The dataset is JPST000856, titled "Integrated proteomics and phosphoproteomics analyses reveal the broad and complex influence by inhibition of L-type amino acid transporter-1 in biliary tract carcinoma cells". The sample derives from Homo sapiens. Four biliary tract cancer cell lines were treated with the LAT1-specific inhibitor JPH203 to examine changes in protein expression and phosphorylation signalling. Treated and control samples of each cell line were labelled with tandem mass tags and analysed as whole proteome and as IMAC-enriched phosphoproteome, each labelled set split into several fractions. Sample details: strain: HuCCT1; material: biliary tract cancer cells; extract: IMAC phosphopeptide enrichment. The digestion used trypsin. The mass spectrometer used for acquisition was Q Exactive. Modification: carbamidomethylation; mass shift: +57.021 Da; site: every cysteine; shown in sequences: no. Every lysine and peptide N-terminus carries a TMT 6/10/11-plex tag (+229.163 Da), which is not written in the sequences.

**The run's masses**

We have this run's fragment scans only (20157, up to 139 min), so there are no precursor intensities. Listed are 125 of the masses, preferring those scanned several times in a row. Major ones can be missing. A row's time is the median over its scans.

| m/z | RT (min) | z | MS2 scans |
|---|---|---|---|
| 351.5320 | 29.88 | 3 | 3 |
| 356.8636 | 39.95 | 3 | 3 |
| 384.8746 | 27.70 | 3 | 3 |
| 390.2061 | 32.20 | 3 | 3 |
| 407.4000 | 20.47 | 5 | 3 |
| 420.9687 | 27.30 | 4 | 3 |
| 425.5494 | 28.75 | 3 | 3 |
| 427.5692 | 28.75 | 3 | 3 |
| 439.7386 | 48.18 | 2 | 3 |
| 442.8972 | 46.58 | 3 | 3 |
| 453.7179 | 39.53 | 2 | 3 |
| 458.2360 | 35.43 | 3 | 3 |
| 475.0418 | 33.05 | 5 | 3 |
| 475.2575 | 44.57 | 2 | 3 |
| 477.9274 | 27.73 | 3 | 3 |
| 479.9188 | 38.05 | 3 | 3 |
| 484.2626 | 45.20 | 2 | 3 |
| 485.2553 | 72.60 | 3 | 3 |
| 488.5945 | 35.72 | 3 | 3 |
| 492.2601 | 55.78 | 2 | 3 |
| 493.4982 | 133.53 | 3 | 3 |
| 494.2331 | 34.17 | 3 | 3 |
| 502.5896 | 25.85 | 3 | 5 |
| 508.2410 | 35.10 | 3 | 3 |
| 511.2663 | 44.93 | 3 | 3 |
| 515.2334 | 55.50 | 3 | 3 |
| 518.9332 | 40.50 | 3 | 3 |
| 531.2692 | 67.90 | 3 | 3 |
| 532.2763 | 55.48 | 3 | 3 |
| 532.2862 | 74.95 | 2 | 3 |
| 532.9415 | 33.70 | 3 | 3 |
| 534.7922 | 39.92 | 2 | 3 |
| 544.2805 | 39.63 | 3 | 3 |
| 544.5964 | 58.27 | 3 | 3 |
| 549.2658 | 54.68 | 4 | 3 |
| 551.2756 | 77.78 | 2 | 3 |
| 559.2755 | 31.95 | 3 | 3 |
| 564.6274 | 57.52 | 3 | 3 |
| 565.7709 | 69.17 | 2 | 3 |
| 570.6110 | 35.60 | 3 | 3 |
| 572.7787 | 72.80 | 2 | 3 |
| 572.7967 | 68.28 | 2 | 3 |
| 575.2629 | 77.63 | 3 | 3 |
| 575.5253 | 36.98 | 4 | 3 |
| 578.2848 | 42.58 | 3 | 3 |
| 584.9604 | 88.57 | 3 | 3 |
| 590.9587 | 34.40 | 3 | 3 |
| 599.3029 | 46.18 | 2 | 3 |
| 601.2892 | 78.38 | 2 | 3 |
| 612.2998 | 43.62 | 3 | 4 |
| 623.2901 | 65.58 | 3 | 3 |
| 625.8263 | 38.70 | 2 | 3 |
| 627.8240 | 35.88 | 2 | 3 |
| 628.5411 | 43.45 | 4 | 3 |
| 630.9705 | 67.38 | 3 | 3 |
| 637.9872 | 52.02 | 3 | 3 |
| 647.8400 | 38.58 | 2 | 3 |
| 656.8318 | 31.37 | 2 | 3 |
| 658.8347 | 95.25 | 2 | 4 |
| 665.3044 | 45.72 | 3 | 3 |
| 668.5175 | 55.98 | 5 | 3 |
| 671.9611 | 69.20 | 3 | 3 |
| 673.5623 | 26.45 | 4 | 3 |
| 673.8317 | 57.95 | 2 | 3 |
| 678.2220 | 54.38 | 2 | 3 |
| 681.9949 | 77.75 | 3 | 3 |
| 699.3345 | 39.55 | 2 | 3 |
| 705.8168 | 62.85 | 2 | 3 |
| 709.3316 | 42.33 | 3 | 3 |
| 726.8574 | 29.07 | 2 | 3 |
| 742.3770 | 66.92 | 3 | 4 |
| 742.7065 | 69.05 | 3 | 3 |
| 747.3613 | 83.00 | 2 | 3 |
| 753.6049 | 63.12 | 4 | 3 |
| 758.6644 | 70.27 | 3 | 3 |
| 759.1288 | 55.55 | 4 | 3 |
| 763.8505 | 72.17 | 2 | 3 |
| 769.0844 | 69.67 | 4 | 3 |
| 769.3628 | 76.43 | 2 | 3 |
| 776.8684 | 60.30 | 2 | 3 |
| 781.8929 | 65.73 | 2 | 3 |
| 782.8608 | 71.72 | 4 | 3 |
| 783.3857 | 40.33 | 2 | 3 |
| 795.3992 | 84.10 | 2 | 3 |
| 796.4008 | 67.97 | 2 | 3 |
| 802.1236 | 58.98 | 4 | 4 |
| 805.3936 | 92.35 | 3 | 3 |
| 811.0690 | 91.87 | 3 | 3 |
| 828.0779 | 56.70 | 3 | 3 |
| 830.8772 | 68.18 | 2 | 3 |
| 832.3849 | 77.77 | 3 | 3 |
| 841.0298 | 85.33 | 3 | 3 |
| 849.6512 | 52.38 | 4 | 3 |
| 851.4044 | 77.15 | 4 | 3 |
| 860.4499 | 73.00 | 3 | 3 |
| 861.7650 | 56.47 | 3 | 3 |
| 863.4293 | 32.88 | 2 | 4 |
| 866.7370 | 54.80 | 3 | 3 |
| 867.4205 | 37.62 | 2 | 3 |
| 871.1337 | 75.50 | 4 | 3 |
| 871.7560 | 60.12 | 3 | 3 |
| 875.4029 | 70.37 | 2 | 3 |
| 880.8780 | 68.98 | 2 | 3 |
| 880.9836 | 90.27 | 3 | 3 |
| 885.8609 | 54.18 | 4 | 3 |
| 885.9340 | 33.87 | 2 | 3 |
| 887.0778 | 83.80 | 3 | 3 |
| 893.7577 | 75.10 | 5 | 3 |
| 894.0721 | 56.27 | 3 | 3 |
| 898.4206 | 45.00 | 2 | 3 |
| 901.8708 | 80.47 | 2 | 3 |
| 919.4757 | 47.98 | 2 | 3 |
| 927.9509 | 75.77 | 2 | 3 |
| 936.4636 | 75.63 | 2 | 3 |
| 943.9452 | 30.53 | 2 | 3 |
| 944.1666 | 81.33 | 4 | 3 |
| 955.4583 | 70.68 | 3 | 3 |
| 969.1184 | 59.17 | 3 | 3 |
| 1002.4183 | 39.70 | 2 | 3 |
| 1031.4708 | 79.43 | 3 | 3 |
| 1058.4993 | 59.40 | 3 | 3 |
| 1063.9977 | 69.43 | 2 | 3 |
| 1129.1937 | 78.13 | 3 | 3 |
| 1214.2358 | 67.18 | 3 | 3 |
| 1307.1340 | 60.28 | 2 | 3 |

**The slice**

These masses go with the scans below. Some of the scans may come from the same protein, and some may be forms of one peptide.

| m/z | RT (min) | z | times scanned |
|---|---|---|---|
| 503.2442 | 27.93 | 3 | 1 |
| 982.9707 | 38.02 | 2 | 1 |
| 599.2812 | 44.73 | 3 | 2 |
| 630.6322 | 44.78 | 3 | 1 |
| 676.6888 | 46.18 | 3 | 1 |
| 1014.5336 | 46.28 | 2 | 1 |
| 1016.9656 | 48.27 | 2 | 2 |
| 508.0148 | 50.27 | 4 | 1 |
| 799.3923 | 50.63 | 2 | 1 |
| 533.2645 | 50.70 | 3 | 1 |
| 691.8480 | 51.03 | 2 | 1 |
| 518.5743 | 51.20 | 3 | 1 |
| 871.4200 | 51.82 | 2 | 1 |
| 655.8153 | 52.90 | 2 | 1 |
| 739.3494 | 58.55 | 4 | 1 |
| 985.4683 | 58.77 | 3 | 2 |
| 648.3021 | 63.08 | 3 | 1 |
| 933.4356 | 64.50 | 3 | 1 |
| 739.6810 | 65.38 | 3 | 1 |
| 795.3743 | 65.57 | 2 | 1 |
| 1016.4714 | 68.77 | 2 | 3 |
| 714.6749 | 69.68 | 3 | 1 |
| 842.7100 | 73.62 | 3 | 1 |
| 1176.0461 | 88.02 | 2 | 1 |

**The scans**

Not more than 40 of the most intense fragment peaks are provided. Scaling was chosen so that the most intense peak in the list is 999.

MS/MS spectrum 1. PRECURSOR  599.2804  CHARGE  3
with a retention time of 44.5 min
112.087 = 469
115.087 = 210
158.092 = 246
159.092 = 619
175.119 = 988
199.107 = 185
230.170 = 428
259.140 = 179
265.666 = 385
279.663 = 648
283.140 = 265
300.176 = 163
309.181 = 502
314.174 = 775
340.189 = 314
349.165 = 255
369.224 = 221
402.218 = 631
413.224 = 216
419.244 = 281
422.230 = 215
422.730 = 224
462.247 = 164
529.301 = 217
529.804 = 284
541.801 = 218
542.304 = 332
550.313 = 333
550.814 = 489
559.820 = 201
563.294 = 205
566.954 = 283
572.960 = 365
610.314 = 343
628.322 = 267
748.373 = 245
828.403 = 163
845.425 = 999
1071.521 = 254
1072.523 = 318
What it could be:
1. GDRS[+79.9663]PEPGQTWTR | 0.99
Peak labels: 175.119: y1; 462.247: y3; 563.294: y4; 748.373: y6; 845.425: y7; 1071.521: y9; 402.218: b2; 279.663: b3(2+); 158.092: y1-17; 259.140: y2-17; 828.403: y7-17; 314.174: b4-98(2+); 283.140: internal-PGQ; 112.087: imm. R-17; 159.092: imm. W; 230.170: intact tag; 1072.523: y9 iso1

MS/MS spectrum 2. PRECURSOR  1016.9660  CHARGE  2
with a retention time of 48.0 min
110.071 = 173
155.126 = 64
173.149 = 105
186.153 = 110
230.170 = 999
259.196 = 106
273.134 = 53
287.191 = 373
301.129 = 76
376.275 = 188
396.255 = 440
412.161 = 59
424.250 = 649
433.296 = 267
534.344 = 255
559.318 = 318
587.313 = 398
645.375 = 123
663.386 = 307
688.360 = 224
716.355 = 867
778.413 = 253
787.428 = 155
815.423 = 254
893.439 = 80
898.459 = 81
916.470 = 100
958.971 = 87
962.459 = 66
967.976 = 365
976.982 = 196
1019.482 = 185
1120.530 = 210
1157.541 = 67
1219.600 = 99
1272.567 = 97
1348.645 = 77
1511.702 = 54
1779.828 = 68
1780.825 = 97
What it could be:
1. GHYEVTGS[+79.9663]DDETGK | 0.99
Peak labels: 376.275: y1; 433.296: y2; 534.344: y3; 663.386: y4; 778.413: y5; 893.439: y6; 287.191: b1; 424.250: b2; 587.313: b3; 716.355: b4; 815.423: b5; 916.470: b6; 645.375: y4-18; 962.459: y7-98; 1019.482: y8-98; 1120.530: y9-98; 1219.600: y10-98; 1348.645: y11-98; 1511.702: y12-98; 898.459: b6-18; 1157.541: b9-98; 1272.567: b10-98; 259.196: a1; 396.255: a2; 559.318: a3; 688.360: a4; 787.428: a5; 967.976: p-98(2+); 273.134: internal-HY-28; 301.129: internal-HY; 110.071: imm. H; 230.170: intact tag

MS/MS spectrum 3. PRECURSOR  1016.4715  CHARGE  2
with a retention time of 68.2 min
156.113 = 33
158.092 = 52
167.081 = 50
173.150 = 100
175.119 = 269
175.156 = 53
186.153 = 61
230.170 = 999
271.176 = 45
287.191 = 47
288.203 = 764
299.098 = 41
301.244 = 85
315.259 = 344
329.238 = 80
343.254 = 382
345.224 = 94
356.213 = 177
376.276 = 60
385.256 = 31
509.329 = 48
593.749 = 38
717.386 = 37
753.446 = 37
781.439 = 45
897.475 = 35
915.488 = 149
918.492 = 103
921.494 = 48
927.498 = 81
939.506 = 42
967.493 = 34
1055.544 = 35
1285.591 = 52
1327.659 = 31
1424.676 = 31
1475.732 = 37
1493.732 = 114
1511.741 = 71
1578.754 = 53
What it could be:
1. LPS[+79.9663]GSGAAS[+79.9663]PTGSAVDIR | 0.85
Peak labels: 175.119: y1; 288.203: y2; 717.386: y7; 915.488: y9; 343.254: b1; 158.092: y1-17; 271.176: y2-17; 897.475: y9-18; 1055.544: y11-98; 1327.659: y15-98; 509.329: b3-98; 781.439: b7-98; 315.259: a1; 230.170: intact tag

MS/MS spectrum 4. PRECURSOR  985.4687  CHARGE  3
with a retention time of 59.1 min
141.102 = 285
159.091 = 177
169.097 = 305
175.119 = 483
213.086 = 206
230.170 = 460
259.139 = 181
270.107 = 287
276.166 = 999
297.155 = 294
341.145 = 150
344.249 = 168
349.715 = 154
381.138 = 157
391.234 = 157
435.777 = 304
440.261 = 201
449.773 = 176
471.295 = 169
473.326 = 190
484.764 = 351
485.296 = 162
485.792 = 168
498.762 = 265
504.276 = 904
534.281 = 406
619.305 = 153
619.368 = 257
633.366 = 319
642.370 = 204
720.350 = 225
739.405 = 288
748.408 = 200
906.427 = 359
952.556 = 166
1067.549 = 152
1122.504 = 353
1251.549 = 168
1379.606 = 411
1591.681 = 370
What it could be:
1. RRSS[+79.9663]TVAPAQPDGAESEWTDVETR | 0.60
2. RRS[+79.9663]STVAPAQPDGAESEWTDVETR | 0.35
Peak labels (best match): 175.119: y1; 276.166: y2; 504.276: y4; 619.305: y5; 720.350: y6; 906.427: y7; 1122.504: y9; 1251.549: y10; 1379.606: y12; 1591.681: y14; 498.762: b6(2+); 1067.549: b7; 534.281: b7(2+); 259.139: y2-17; 349.715: b4-98(2+); 449.773: b6-98(2+); 485.296: b7-98(2+); 633.366: b10-98(2+); 739.405: b12-98(2+); 141.102: internal-AP-28; 169.097: internal-AP; 213.086: internal-PD; 270.107: internal-PDG; 297.155: internal-PAQ; 341.145: internal-QPD; 159.091: imm. W; 230.170: intact tag

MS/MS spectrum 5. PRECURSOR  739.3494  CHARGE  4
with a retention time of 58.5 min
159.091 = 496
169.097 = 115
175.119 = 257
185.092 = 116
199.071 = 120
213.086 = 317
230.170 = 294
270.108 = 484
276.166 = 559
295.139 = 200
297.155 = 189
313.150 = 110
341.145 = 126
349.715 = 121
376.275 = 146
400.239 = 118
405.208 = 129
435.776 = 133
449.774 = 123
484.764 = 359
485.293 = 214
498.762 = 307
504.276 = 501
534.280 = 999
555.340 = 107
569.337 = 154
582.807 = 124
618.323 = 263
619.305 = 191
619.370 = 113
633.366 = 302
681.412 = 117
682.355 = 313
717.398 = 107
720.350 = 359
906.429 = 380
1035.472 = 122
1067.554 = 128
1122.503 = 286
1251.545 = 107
What it could be:
1. RRSS[+79.9663]TVAPAQPDGAESEWTDVETR | 0.50
2. RRS[+79.9663]STVAPAQPDGAESEWTDVETR | 0.45
Peak labels (best match): 175.119: y1; 276.166: y2; 405.208: y3; 504.276: y4; 619.305: y5; 720.350: y6; 906.429: y7; 1035.472: y8; 1122.503: y9; 1251.545: y10; 498.762: b6(2+); 1067.554: b7; 534.280: b7(2+); 582.807: b8(2+); 618.323: b9(2+); 682.355: b10(2+); 349.715: b4-98(2+); 400.239: b5-98(2+); 449.774: b6-98(2+); 485.293: b7-98(2+); 569.337: b9-98(2+); 633.366: b10-98(2+); 169.097: internal-AP; 185.092: internal-PD-28; 213.086: internal-PD; 270.108: internal-PDG; 297.155: internal-PAQ; 341.145: internal-QPD; 159.091: imm. W; 230.170: intact tag

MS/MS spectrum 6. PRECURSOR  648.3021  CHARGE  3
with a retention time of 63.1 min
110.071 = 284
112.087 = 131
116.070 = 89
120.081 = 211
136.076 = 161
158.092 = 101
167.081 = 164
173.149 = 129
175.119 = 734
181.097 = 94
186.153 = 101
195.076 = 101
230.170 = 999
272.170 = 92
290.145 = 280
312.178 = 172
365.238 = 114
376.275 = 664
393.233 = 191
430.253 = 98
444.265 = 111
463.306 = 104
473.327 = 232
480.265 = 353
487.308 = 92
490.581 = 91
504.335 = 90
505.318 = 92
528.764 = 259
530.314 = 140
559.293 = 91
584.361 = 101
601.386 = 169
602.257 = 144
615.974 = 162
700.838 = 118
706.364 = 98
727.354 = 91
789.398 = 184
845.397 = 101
What it could be:
1. YSPET[+79.9663]PPRWTEDR | 0.98
Peak labels: 175.119: y1; 290.145: y2; 528.764: y8(2+); 393.233: b1; 480.265: b2; 706.364: b4; 158.092: y1-17; 789.398: b5-98; 365.238: a1; 112.087: imm. R-17; 136.076: imm. Y; 230.170: intact tag

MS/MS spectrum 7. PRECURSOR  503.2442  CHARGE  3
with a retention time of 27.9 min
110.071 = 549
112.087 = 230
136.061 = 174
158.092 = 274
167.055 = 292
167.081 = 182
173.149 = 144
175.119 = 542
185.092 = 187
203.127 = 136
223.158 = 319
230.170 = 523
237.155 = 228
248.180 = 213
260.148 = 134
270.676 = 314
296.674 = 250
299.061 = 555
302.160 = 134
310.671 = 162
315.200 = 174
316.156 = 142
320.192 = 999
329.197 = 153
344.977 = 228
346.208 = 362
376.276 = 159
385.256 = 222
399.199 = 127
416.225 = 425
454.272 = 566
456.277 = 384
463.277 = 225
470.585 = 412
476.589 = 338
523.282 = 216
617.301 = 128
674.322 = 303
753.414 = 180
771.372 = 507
What it could be:
1. RSPS[+79.9663]PGNSPSGR | 0.98
Peak labels: 175.119: y1; 416.225: y4; 617.301: y6; 674.322: y7; 771.372: y8; 237.155: b2(2+); 158.092: y1-17; 399.199: y4-17; 456.277: b2-17; 320.192: b4-98(2+); 470.585: p-98(3+); 112.087: imm. R-17; 230.170: intact tag

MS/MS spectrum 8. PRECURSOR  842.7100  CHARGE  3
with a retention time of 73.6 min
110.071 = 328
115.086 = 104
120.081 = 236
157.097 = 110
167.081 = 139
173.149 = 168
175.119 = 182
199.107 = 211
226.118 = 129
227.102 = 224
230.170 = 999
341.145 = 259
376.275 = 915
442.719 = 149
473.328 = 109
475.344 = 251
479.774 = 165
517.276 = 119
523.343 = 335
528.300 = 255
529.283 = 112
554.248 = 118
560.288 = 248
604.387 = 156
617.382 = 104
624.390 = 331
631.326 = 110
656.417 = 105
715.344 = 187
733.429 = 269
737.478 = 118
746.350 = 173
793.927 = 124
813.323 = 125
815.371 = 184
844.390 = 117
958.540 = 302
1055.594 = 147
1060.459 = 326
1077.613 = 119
What it could be:
1. SQDADS[+79.9663]PGS[+79.9663]SGAPENLTFK | 0.50
2. SQDADS[+79.9663]PGSS[+79.9663]GAPENLTFK | 0.45
Peak labels (best match): 376.275: y1; 523.343: y2; 624.390: y3; 737.478: y4; 1077.613: y7; 560.288: b3; 631.326: b4; 746.350: b5; 815.371: b6-98; 226.118: internal-GAP; 341.145: internal-PEN; 120.081: imm. F; 230.170: intact tag

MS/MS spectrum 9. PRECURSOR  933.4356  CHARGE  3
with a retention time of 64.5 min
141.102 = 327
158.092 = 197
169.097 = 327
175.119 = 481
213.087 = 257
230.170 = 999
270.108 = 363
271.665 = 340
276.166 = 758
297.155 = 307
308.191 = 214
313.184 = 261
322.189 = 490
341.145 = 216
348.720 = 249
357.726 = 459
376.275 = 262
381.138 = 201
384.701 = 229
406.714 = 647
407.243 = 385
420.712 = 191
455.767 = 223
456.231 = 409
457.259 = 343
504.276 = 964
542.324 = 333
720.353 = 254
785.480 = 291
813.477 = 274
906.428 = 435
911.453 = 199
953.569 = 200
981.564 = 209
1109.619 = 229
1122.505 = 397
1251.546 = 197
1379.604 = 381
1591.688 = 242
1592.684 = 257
What it could be:
1. RSS[+79.9663]TVAPAQPDGAESEWTDVETR | 0.65
2. RS[+79.9663]STVAPAQPDGAESEWTDVETR | 0.30
3. RSST[+79.9663]VAPAQPDGAESEWTDVETR | 0.05
Peak labels (best match): 175.119: y1; 276.166: y2; 504.276: y4; 720.353: y6; 906.428: y7; 1122.505: y9; 1251.546: y10; 1379.604: y12; 1591.688: y14; 420.712: b5(2+); 911.453: b6; 456.231: b6(2+); 158.092: y1-17; 542.324: b3-98; 271.665: b3-98(2+); 322.189: b4-98(2+); 813.477: b6-98; 407.243: b6-98(2+); 455.767: b7-98(2+); 981.564: b8-98; 1109.619: b9-98; 141.102: internal-AP-28; 169.097: internal-AP; 213.087: internal-PD; 270.108: internal-PDG; 297.155: internal-PAQ; 341.145: internal-QPD; 230.170: intact tag; 1592.684: y14 iso1

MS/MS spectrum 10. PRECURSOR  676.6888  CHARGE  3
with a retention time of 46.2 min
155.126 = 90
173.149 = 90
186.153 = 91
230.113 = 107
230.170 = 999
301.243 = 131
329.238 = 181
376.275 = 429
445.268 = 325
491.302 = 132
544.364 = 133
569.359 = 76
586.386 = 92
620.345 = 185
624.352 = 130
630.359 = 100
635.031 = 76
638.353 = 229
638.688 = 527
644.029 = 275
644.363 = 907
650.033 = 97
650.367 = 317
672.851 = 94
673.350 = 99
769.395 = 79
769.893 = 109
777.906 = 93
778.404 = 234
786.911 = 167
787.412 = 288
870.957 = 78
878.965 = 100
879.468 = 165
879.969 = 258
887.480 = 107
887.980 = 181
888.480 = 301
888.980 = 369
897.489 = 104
What it could be:
1. VTRS[+79.9663]QEELREDK | 0.99
Peak labels: 376.275: y1; 491.302: y2; 620.345: y3; 445.268: y5(2+); 329.238: b1; 586.386: b3; 672.851: y9-98(2+); 569.359: b3-17; 777.906: b11-98(2+); 301.243: a1; 644.029: p-98(3+); 230.170: intact tag; 673.350: y9-98(2+) iso1

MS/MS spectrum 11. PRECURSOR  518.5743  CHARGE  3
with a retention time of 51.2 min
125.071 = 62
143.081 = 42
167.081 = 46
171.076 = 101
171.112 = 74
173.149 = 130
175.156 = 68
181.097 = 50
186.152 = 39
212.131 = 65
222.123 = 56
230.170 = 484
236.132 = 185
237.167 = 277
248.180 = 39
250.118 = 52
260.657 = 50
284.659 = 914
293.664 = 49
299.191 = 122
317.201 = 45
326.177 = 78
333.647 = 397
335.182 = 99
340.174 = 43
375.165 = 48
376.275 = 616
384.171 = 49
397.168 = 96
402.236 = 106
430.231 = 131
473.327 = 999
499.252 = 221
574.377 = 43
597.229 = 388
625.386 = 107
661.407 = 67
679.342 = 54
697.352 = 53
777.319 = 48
What it could be:
1. S[+79.9663]MS[+79.9663]PTSTPK | 0.99
Peak labels: 376.275: y1; 473.327: y2; 237.167: y2(2+); 574.377: y3; 661.407: y4; 397.168: b1; 430.231: b2-98; 597.229: b3-98; 230.170: intact tag

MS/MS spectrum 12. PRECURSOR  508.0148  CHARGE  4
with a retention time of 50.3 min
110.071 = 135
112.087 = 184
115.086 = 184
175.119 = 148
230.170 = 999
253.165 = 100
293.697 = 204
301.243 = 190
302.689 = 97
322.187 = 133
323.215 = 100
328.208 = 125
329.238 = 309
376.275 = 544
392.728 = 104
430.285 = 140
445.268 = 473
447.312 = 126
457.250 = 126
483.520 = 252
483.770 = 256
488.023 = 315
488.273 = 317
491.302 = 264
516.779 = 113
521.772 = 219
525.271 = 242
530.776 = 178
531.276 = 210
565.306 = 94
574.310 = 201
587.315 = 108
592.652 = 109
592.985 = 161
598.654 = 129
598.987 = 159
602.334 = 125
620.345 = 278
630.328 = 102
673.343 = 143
Relative to scan 10, the neutral mass is about 0.99 Da heavier. Shared peaks include scan 10's b1, y1, y2, y3 and y5(2+).
What it could be:
1. VTRS[+79.9663]Q[+0.9840]EELREDK | 0.90
Peak labels: 376.275: y1; 491.302: y2; 620.345: y3; 445.268: y5(2+); 574.310: y7(2+); 329.238: b1; 430.285: b2; 293.697: b3(2+); 602.334: y3-18; 565.306: y7-18(2+); 673.343: y9-98(2+); 328.208: b4-98(2+); 392.728: b5-98(2+); 457.250: b6-98(2+); 521.772: b7-98(2+); 301.243: a1; 483.520: p-98(4+); 112.087: imm. R-17; 230.170: intact tag; 483.770: p-98(4+) iso1

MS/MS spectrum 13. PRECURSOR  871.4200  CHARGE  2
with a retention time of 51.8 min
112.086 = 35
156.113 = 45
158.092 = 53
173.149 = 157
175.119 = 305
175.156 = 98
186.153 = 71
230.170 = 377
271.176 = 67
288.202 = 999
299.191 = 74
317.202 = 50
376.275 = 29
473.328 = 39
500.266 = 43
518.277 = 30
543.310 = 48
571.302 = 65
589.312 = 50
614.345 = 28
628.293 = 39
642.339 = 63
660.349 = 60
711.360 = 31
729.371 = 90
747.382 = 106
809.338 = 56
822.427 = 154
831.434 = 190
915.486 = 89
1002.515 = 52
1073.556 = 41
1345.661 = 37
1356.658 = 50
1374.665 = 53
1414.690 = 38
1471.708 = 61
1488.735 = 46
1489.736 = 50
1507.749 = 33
Against scan 3, this peptide measures about 290.10 Da lighter. Recurring here: scan 3's y1, y2 and y9.
What it could be:
1. S[+79.9663]GSGAASPTGSAVDIR | 0.50
2. SGS[+79.9663]GAASPTGSAVDIR | 0.30
3. SGSGAAS[+79.9663]PTGSAVDIR | 0.05
Peak labels (best match): 175.119: y1; 288.202: y2; 915.486: y9; 1002.515: y10; 1073.556: y11; 1345.661: y15; 158.092: y1-17; 271.176: y2-17; 500.266: b4-98; 571.302: b5-98; 642.339: b6-98; 729.371: b7-98; 809.338: b7-18; 1356.658: b14-98; 822.427: p-98(2+); 112.086: imm. R-17; 230.170: intact tag

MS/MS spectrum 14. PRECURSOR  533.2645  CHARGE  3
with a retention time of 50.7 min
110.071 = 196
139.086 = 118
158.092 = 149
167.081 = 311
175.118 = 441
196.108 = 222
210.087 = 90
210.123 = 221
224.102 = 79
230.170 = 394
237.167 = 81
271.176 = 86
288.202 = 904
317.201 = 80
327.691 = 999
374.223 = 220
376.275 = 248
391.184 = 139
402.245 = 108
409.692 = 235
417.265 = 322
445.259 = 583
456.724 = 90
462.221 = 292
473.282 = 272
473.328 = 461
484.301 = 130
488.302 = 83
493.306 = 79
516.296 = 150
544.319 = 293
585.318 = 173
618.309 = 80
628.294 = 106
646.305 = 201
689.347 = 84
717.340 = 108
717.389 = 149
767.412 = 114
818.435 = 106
Compared with scan 3, this peptide measures about 434.16 Da lighter. Shared peaks include scan 3's y1, y2 and y7.
What it could be:
1. SGAAS[+79.9663]PTGSAVDIR | 0.98
Peak labels: 175.118: y1; 288.202: y2; 717.389: y7; 818.435: y8; 317.201: b1; 374.223: b2; 445.259: b3; 516.296: b4; 158.092: y1-17; 271.176: y2-17; 585.318: b5-98; 417.265: a3; 488.302: a4; 230.170: intact tag

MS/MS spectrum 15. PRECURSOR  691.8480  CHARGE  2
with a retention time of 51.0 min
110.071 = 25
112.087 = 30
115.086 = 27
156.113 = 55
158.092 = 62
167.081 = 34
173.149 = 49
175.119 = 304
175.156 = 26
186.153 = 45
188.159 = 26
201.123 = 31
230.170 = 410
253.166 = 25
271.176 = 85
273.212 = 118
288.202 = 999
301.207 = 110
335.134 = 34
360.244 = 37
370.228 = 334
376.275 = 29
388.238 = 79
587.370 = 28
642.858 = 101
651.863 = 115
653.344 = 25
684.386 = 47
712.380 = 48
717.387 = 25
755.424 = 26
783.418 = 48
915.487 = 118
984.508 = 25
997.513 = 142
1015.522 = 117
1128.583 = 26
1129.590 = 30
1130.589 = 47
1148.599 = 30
Against scan 14, this peptide measures about 215.09 Da lighter. Shared peaks include that scan's y1, y2 and y7. Moved by the same mass: that scan's b4 to 301.207 (b1 here).
What it could be:
1. AS[+79.9663]PTGSAVDIR | 0.95
2. ASPT[+79.9663]GSAVDIR | 0.05
Peak labels (best match): 175.119: y1; 288.202: y2; 717.387: y7; 915.487: y9; 301.207: b1; 158.092: y1-17; 271.176: y2-17; 984.508: y10-98; 370.228: b2-98; 712.380: b6-98; 783.418: b7-98; 997.513: b9-98; 273.212: a1; 642.858: p-98(2+); 112.087: imm. R-17; 230.170: intact tag

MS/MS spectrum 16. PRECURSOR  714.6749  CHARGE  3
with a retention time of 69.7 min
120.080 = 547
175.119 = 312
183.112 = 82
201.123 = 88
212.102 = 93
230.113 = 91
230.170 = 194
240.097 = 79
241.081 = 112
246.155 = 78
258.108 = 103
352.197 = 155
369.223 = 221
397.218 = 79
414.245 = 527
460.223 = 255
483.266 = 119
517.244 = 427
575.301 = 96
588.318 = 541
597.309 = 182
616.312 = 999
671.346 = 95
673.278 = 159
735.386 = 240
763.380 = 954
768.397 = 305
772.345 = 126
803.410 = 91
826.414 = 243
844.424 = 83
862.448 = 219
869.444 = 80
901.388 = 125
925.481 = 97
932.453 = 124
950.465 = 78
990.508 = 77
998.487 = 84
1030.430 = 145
What it could be:
1. DDGVFVQEVTQNS[+79.9663]PAAR | 0.99
Peak labels: 175.119: y1; 246.155: y2; 414.245: y4; 460.223: b2; 517.244: b3; 616.312: b4; 763.380: b5; 862.448: b6; 990.508: b7; 397.218: y4-17; 483.266: y5-98; 597.309: y6-98; 826.414: y8-98; 925.481: y9-98; 588.318: a4; 735.386: a5; 183.112: internal-VT-18; 201.123: internal-VT; 212.102: internal-TQ-18; 230.113: internal-TQ; 240.097: internal-QE-18; 258.108: internal-QE; 120.080: imm. F; 230.170: intact tag

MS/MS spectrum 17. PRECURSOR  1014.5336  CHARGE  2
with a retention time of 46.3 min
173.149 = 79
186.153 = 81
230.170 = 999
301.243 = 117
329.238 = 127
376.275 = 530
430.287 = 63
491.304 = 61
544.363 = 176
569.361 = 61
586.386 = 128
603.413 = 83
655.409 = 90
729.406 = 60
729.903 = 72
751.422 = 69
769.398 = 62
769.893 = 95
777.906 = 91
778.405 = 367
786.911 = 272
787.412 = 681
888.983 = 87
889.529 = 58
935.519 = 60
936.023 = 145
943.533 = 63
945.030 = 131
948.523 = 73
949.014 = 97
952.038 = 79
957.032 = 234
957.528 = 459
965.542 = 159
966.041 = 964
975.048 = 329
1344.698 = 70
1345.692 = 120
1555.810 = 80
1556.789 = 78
The same neutral mass as scan 10, in a different charge state and at about the same time. Shared peaks include that scan's b1, b3, y1 and y2.
What it could be:
1. VTRS[+79.9663]QEELREDK | 0.99
Peak labels: 376.275: y1; 491.304: y2; 889.529: y5; 329.238: b1; 430.287: b2; 586.386: b3; 1344.698: y9-98; 569.361: b3-17; 655.409: b4-98; 777.906: b11-98(2+); 301.243: a1; 965.542: p-98(2+); 230.170: intact tag

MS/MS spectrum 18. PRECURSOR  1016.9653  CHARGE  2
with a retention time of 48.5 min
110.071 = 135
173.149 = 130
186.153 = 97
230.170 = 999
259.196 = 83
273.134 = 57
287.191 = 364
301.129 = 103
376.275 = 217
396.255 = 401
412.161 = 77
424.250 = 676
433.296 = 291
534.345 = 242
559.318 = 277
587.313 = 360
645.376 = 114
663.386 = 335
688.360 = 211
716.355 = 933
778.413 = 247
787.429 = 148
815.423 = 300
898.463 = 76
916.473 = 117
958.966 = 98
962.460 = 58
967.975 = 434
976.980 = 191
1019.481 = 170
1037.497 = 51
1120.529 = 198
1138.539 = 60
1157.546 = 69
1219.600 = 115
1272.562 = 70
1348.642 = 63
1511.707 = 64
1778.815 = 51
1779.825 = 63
Same precursor as scan 2. Shared peaks include that scan's b4, b5, b6, y1, y2, y3, y4 and y5.
What it could be:
1. GHYEVTGS[+79.9663]DDETGK | 0.98
Peak labels: 376.275: y1; 433.296: y2; 534.345: y3; 663.386: y4; 778.413: y5; 287.191: b1; 424.250: b2; 587.313: b3; 716.355: b4; 815.423: b5; 916.473: b6; 645.376: y4-18; 962.460: y7-98; 1019.481: y8-98; 1120.529: y9-98; 1219.600: y10-98; 1348.642: y11-98; 1511.707: y12-98; 898.463: b6-18; 1157.546: b9-98; 1272.562: b10-98; 259.196: a1; 396.255: a2; 559.318: a3; 688.360: a4; 787.429: a5; 967.975: p-98(2+); 273.134: internal-HY-28; 301.129: internal-HY; 110.071: imm. H; 230.170: intact tag

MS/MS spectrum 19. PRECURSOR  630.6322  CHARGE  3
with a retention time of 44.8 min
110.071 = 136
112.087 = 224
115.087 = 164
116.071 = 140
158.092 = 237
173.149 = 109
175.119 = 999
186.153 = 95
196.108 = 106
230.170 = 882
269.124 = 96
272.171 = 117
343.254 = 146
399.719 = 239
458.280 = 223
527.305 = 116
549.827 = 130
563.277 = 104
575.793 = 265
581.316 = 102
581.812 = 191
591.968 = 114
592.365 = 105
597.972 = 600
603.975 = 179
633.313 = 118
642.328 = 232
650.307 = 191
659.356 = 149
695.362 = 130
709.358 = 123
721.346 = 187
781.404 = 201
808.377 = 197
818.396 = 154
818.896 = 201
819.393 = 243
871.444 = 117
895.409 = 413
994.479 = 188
What it could be:
1. LDS[+79.9663]DRVSSASSTAER | 0.99
Peak labels: 175.119: y1; 563.277: y5; 650.307: y6; 721.346: y7; 808.377: y8; 895.409: y9; 994.479: y10; 575.793: y11(2+); 633.313: y12(2+); 343.254: b1; 458.280: b2; 158.092: y1-17; 527.305: b3-98; 642.328: b4-98; 399.719: b5-98(2+); 709.358: b12-98(2+); 597.972: p-98(3+); 112.087: imm. R-17; 230.170: intact tag

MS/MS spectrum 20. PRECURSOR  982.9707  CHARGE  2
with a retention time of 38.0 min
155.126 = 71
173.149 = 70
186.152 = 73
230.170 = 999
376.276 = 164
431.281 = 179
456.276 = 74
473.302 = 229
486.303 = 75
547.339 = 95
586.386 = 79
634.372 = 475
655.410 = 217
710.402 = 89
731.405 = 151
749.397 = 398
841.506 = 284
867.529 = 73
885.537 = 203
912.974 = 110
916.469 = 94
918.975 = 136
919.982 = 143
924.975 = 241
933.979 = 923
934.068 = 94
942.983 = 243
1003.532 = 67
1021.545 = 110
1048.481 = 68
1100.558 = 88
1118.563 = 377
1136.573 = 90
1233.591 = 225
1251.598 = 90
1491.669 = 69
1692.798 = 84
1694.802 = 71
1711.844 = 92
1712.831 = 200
What it could be:
1. SRLS[+79.9663]SSSSN[+0.9840]DSGNK | 0.90
Peak labels: 376.276: y1; 547.339: y3; 634.372: y4; 749.397: y5; 473.302: b2; 586.386: b3; 456.276: b2-17; 655.410: b4-98; 1003.532: b8-98; 1118.563: b9-98; 1233.591: b10-98; 933.979: p-98(2+); 230.170: intact tag

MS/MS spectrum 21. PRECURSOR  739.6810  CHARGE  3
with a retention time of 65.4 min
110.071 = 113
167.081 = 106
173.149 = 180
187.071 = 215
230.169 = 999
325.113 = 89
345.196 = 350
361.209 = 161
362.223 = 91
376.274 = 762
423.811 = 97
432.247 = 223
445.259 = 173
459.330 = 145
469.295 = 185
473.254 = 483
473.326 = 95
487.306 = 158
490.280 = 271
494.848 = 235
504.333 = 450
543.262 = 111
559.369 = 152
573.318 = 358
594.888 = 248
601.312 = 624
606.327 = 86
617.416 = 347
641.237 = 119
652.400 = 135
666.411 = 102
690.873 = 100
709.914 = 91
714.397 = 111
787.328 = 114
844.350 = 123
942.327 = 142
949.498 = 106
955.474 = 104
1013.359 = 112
What it could be:
1. S[+79.9663]EDEDGAGEGGSSLLQK | 0.90
Peak labels: 376.274: y1; 504.333: y2; 617.416: y3; 641.237: b3; 942.327: b6; 1013.359: b7; 487.306: y2-17; 543.262: b3-98; 787.328: b5-98; 844.350: b6-98; 230.169: intact tag

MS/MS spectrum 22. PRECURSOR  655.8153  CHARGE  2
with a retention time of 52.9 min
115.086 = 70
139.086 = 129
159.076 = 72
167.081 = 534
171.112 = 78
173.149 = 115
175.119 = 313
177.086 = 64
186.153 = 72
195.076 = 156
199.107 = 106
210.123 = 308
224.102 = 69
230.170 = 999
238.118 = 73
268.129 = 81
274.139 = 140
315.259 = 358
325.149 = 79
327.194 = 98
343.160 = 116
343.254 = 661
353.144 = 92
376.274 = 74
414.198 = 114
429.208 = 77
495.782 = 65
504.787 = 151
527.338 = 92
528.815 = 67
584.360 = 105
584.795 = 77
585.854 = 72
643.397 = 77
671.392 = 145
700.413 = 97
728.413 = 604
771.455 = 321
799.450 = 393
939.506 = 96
What it could be:
1. LPSGSGAAS[+79.9663]PTG | 0.99
Peak labels: 177.086: y2; 274.139: y3; 343.254: b1; 527.338: b3; 584.360: b4; 671.392: b5; 728.413: b6; 799.450: b7; 159.076: y2-18; 343.160: y4-98; 414.198: y5-98; 939.506: b9-98; 315.259: a1; 643.397: a5; 700.413: a6; 771.455: a7; 230.170: intact tag

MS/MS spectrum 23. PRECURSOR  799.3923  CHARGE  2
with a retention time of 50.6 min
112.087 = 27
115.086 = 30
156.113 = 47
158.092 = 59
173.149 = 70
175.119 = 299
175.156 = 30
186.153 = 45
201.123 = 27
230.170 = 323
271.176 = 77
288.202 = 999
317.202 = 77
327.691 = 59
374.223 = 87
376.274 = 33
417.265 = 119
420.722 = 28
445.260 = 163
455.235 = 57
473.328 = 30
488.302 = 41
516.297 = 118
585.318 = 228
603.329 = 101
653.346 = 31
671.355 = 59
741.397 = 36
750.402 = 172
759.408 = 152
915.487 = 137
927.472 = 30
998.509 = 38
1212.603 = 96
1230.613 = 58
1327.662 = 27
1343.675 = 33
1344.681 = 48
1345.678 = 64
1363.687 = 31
Same neutral mass as scan 14, in a different charge state and at about the same time. The peaks in common include that scan's b1, b2, b3, b4, y1 and y2.
What it could be:
1. SGAAS[+79.9663]PTGSAVDIR | 0.90
Peak labels: 175.119: y1; 288.202: y2; 915.487: y9; 317.202: b1; 374.223: b2; 445.260: b3; 516.297: b4; 158.092: y1-17; 271.176: y2-17; 585.318: b5-98; 927.472: b9-98; 998.509: b10-98; 1212.603: b12-98; 417.265: a3; 488.302: a4; 750.402: p-98(2+); 112.087: imm. R-17; 230.170: intact tag

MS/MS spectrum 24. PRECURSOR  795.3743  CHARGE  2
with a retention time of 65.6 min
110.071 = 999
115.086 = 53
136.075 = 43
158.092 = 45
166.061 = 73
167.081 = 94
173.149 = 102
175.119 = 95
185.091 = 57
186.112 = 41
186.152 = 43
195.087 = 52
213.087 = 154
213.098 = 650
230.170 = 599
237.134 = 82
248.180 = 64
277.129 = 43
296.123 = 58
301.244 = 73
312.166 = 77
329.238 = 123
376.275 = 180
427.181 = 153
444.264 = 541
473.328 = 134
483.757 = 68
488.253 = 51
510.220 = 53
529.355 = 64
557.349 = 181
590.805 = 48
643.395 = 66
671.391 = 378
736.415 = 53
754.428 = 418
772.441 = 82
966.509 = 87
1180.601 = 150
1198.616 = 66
What it could be:
1. VDINT[+79.9663]PDVDVHG | 0.99
Peak labels: 213.098: y2; 312.166: y3; 329.238: b1; 444.264: b2; 557.349: b3; 671.391: b4; 195.087: y2-18; 754.428: b5-98; 966.509: b7-98; 1180.601: b9-98; 301.244: a1; 529.355: a3; 643.395: a4; 185.091: internal-PD-28; 213.087: internal-PD; 237.134: internal-VH; 427.181: internal-PDVD; 110.071: imm. H; 230.170: intact tag

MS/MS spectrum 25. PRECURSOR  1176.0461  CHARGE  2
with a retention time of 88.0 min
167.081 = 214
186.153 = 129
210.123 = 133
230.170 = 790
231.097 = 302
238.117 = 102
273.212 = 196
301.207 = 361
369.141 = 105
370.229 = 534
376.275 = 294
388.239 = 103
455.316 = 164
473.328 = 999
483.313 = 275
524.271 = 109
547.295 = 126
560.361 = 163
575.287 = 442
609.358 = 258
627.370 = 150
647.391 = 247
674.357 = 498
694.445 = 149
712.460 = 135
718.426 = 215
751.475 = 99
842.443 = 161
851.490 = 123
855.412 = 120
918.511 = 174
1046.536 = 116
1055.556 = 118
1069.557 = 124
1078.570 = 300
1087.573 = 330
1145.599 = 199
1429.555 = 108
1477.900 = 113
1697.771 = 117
What it could be:
1. AS[+79.9663]LGS[+79.9663]LEGEAEAEASSPK | 0.95
Peak labels: 376.275: y1; 473.328: y2; 560.361: y3; 647.391: y4; 718.426: y5; 918.511: y7; 301.207: b1; 455.316: y2-18; 370.229: b2-98; 483.313: b3-98; 273.212: a1; 230.170: intact tag

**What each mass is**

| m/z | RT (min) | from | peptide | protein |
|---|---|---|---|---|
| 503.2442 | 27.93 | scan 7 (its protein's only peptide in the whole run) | RSPS[+79.9663]PGNSPSGR | MAP3K1 (rests on one peptide) |
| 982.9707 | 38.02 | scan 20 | SRLS[+79.9663]SSSSN[+0.9840]DSGNK | AHNAK |
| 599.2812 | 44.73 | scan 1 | GDRS[+79.9663]PEPGQTWTR | AHNAK |
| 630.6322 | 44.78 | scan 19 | LDS[+79.9663]DRVSSASSTAER | AFDN |
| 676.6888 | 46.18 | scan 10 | VTRS[+79.9663]QEELREDK | AFDN |
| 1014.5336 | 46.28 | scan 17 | VTRS[+79.9663]QEELREDK | AFDN |
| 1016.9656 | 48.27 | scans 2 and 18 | GHYEVTGS[+79.9663]DDETGK | AHNAK |
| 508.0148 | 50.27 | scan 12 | VTRS[+79.9663]Q[+0.9840]EELREDK | AFDN |
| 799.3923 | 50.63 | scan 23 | SGAAS[+79.9663]PTGSAVDIR | AHNAK |
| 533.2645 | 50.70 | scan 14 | SGAAS[+79.9663]PTGSAVDIR | AHNAK |
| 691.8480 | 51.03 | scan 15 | AS[+79.9663]PTGSAVDIR (site uncertain) | AHNAK |
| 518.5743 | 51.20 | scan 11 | S[+79.9663]MS[+79.9663]PTSTPK | PCF11 |
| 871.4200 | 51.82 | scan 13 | S[+79.9663]GSGAASPTGSAVDIR (site uncertain) | AHNAK |
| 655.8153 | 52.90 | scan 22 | LPSGSGAAS[+79.9663]PTG | AHNAK |
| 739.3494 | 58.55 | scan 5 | RRSS[+79.9663]TVAPAQPDGAESEWTDVETR (site uncertain) | KIF23 |
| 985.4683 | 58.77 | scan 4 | RRSS[+79.9663]TVAPAQPDGAESEWTDVETR (site uncertain) | KIF23 |
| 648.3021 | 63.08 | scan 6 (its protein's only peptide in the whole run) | YSPET[+79.9663]PPRWTEDR | RGPD5 (or a close relative) (rests on one peptide) |
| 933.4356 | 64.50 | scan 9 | RSS[+79.9663]TVAPAQPDGAESEWTDVETR (site uncertain) | KIF23 |
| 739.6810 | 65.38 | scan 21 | S[+79.9663]EDEDGAGEGGSSLLQK | KRI1 |
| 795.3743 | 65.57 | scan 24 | VDINT[+79.9663]PDVDVHG | AHNAK |
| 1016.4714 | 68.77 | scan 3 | LPS[+79.9663]GSGAAS[+79.9663]PTGSAVDIR | AHNAK |
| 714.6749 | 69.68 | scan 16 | DDGVFVQEVTQNS[+79.9663]PAAR | AHNAK |
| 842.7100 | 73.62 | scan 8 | SQDADS[+79.9663]PGS[+79.9663]SGAPENLTFK (site uncertain) | AFDN |
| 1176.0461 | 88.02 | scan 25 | AS[+79.9663]LGS[+79.9663]LEGEAEAEASSPK | AHNAK |

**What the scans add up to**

- Scans 1, 2, 3, 13, 14, 15, 16, 18, 20, 22, 23, 24 and 25: 11 peptides of Neuroblast differentiation-associated protein AHNAK (AHNAK, Q09666). These scans cover residues 29-45, 90-102, 208-225, 4762-4773, 5748-5765, 5834-5847 and 5860-5873 of its 5890 residues.
- Scans 4, 5 and 9: 2 peptides of Kinesin-like protein KIF23 (KIF23, Q02241). These scans cover residues 909-932 of its 960 residues.
- Scans 8, 10, 12, 17 and 19: 3 peptides of Afadin (AFDN, P55196). These scans cover residues 555-569, 1272-1283 and 1774-1792 of its 1824 residues.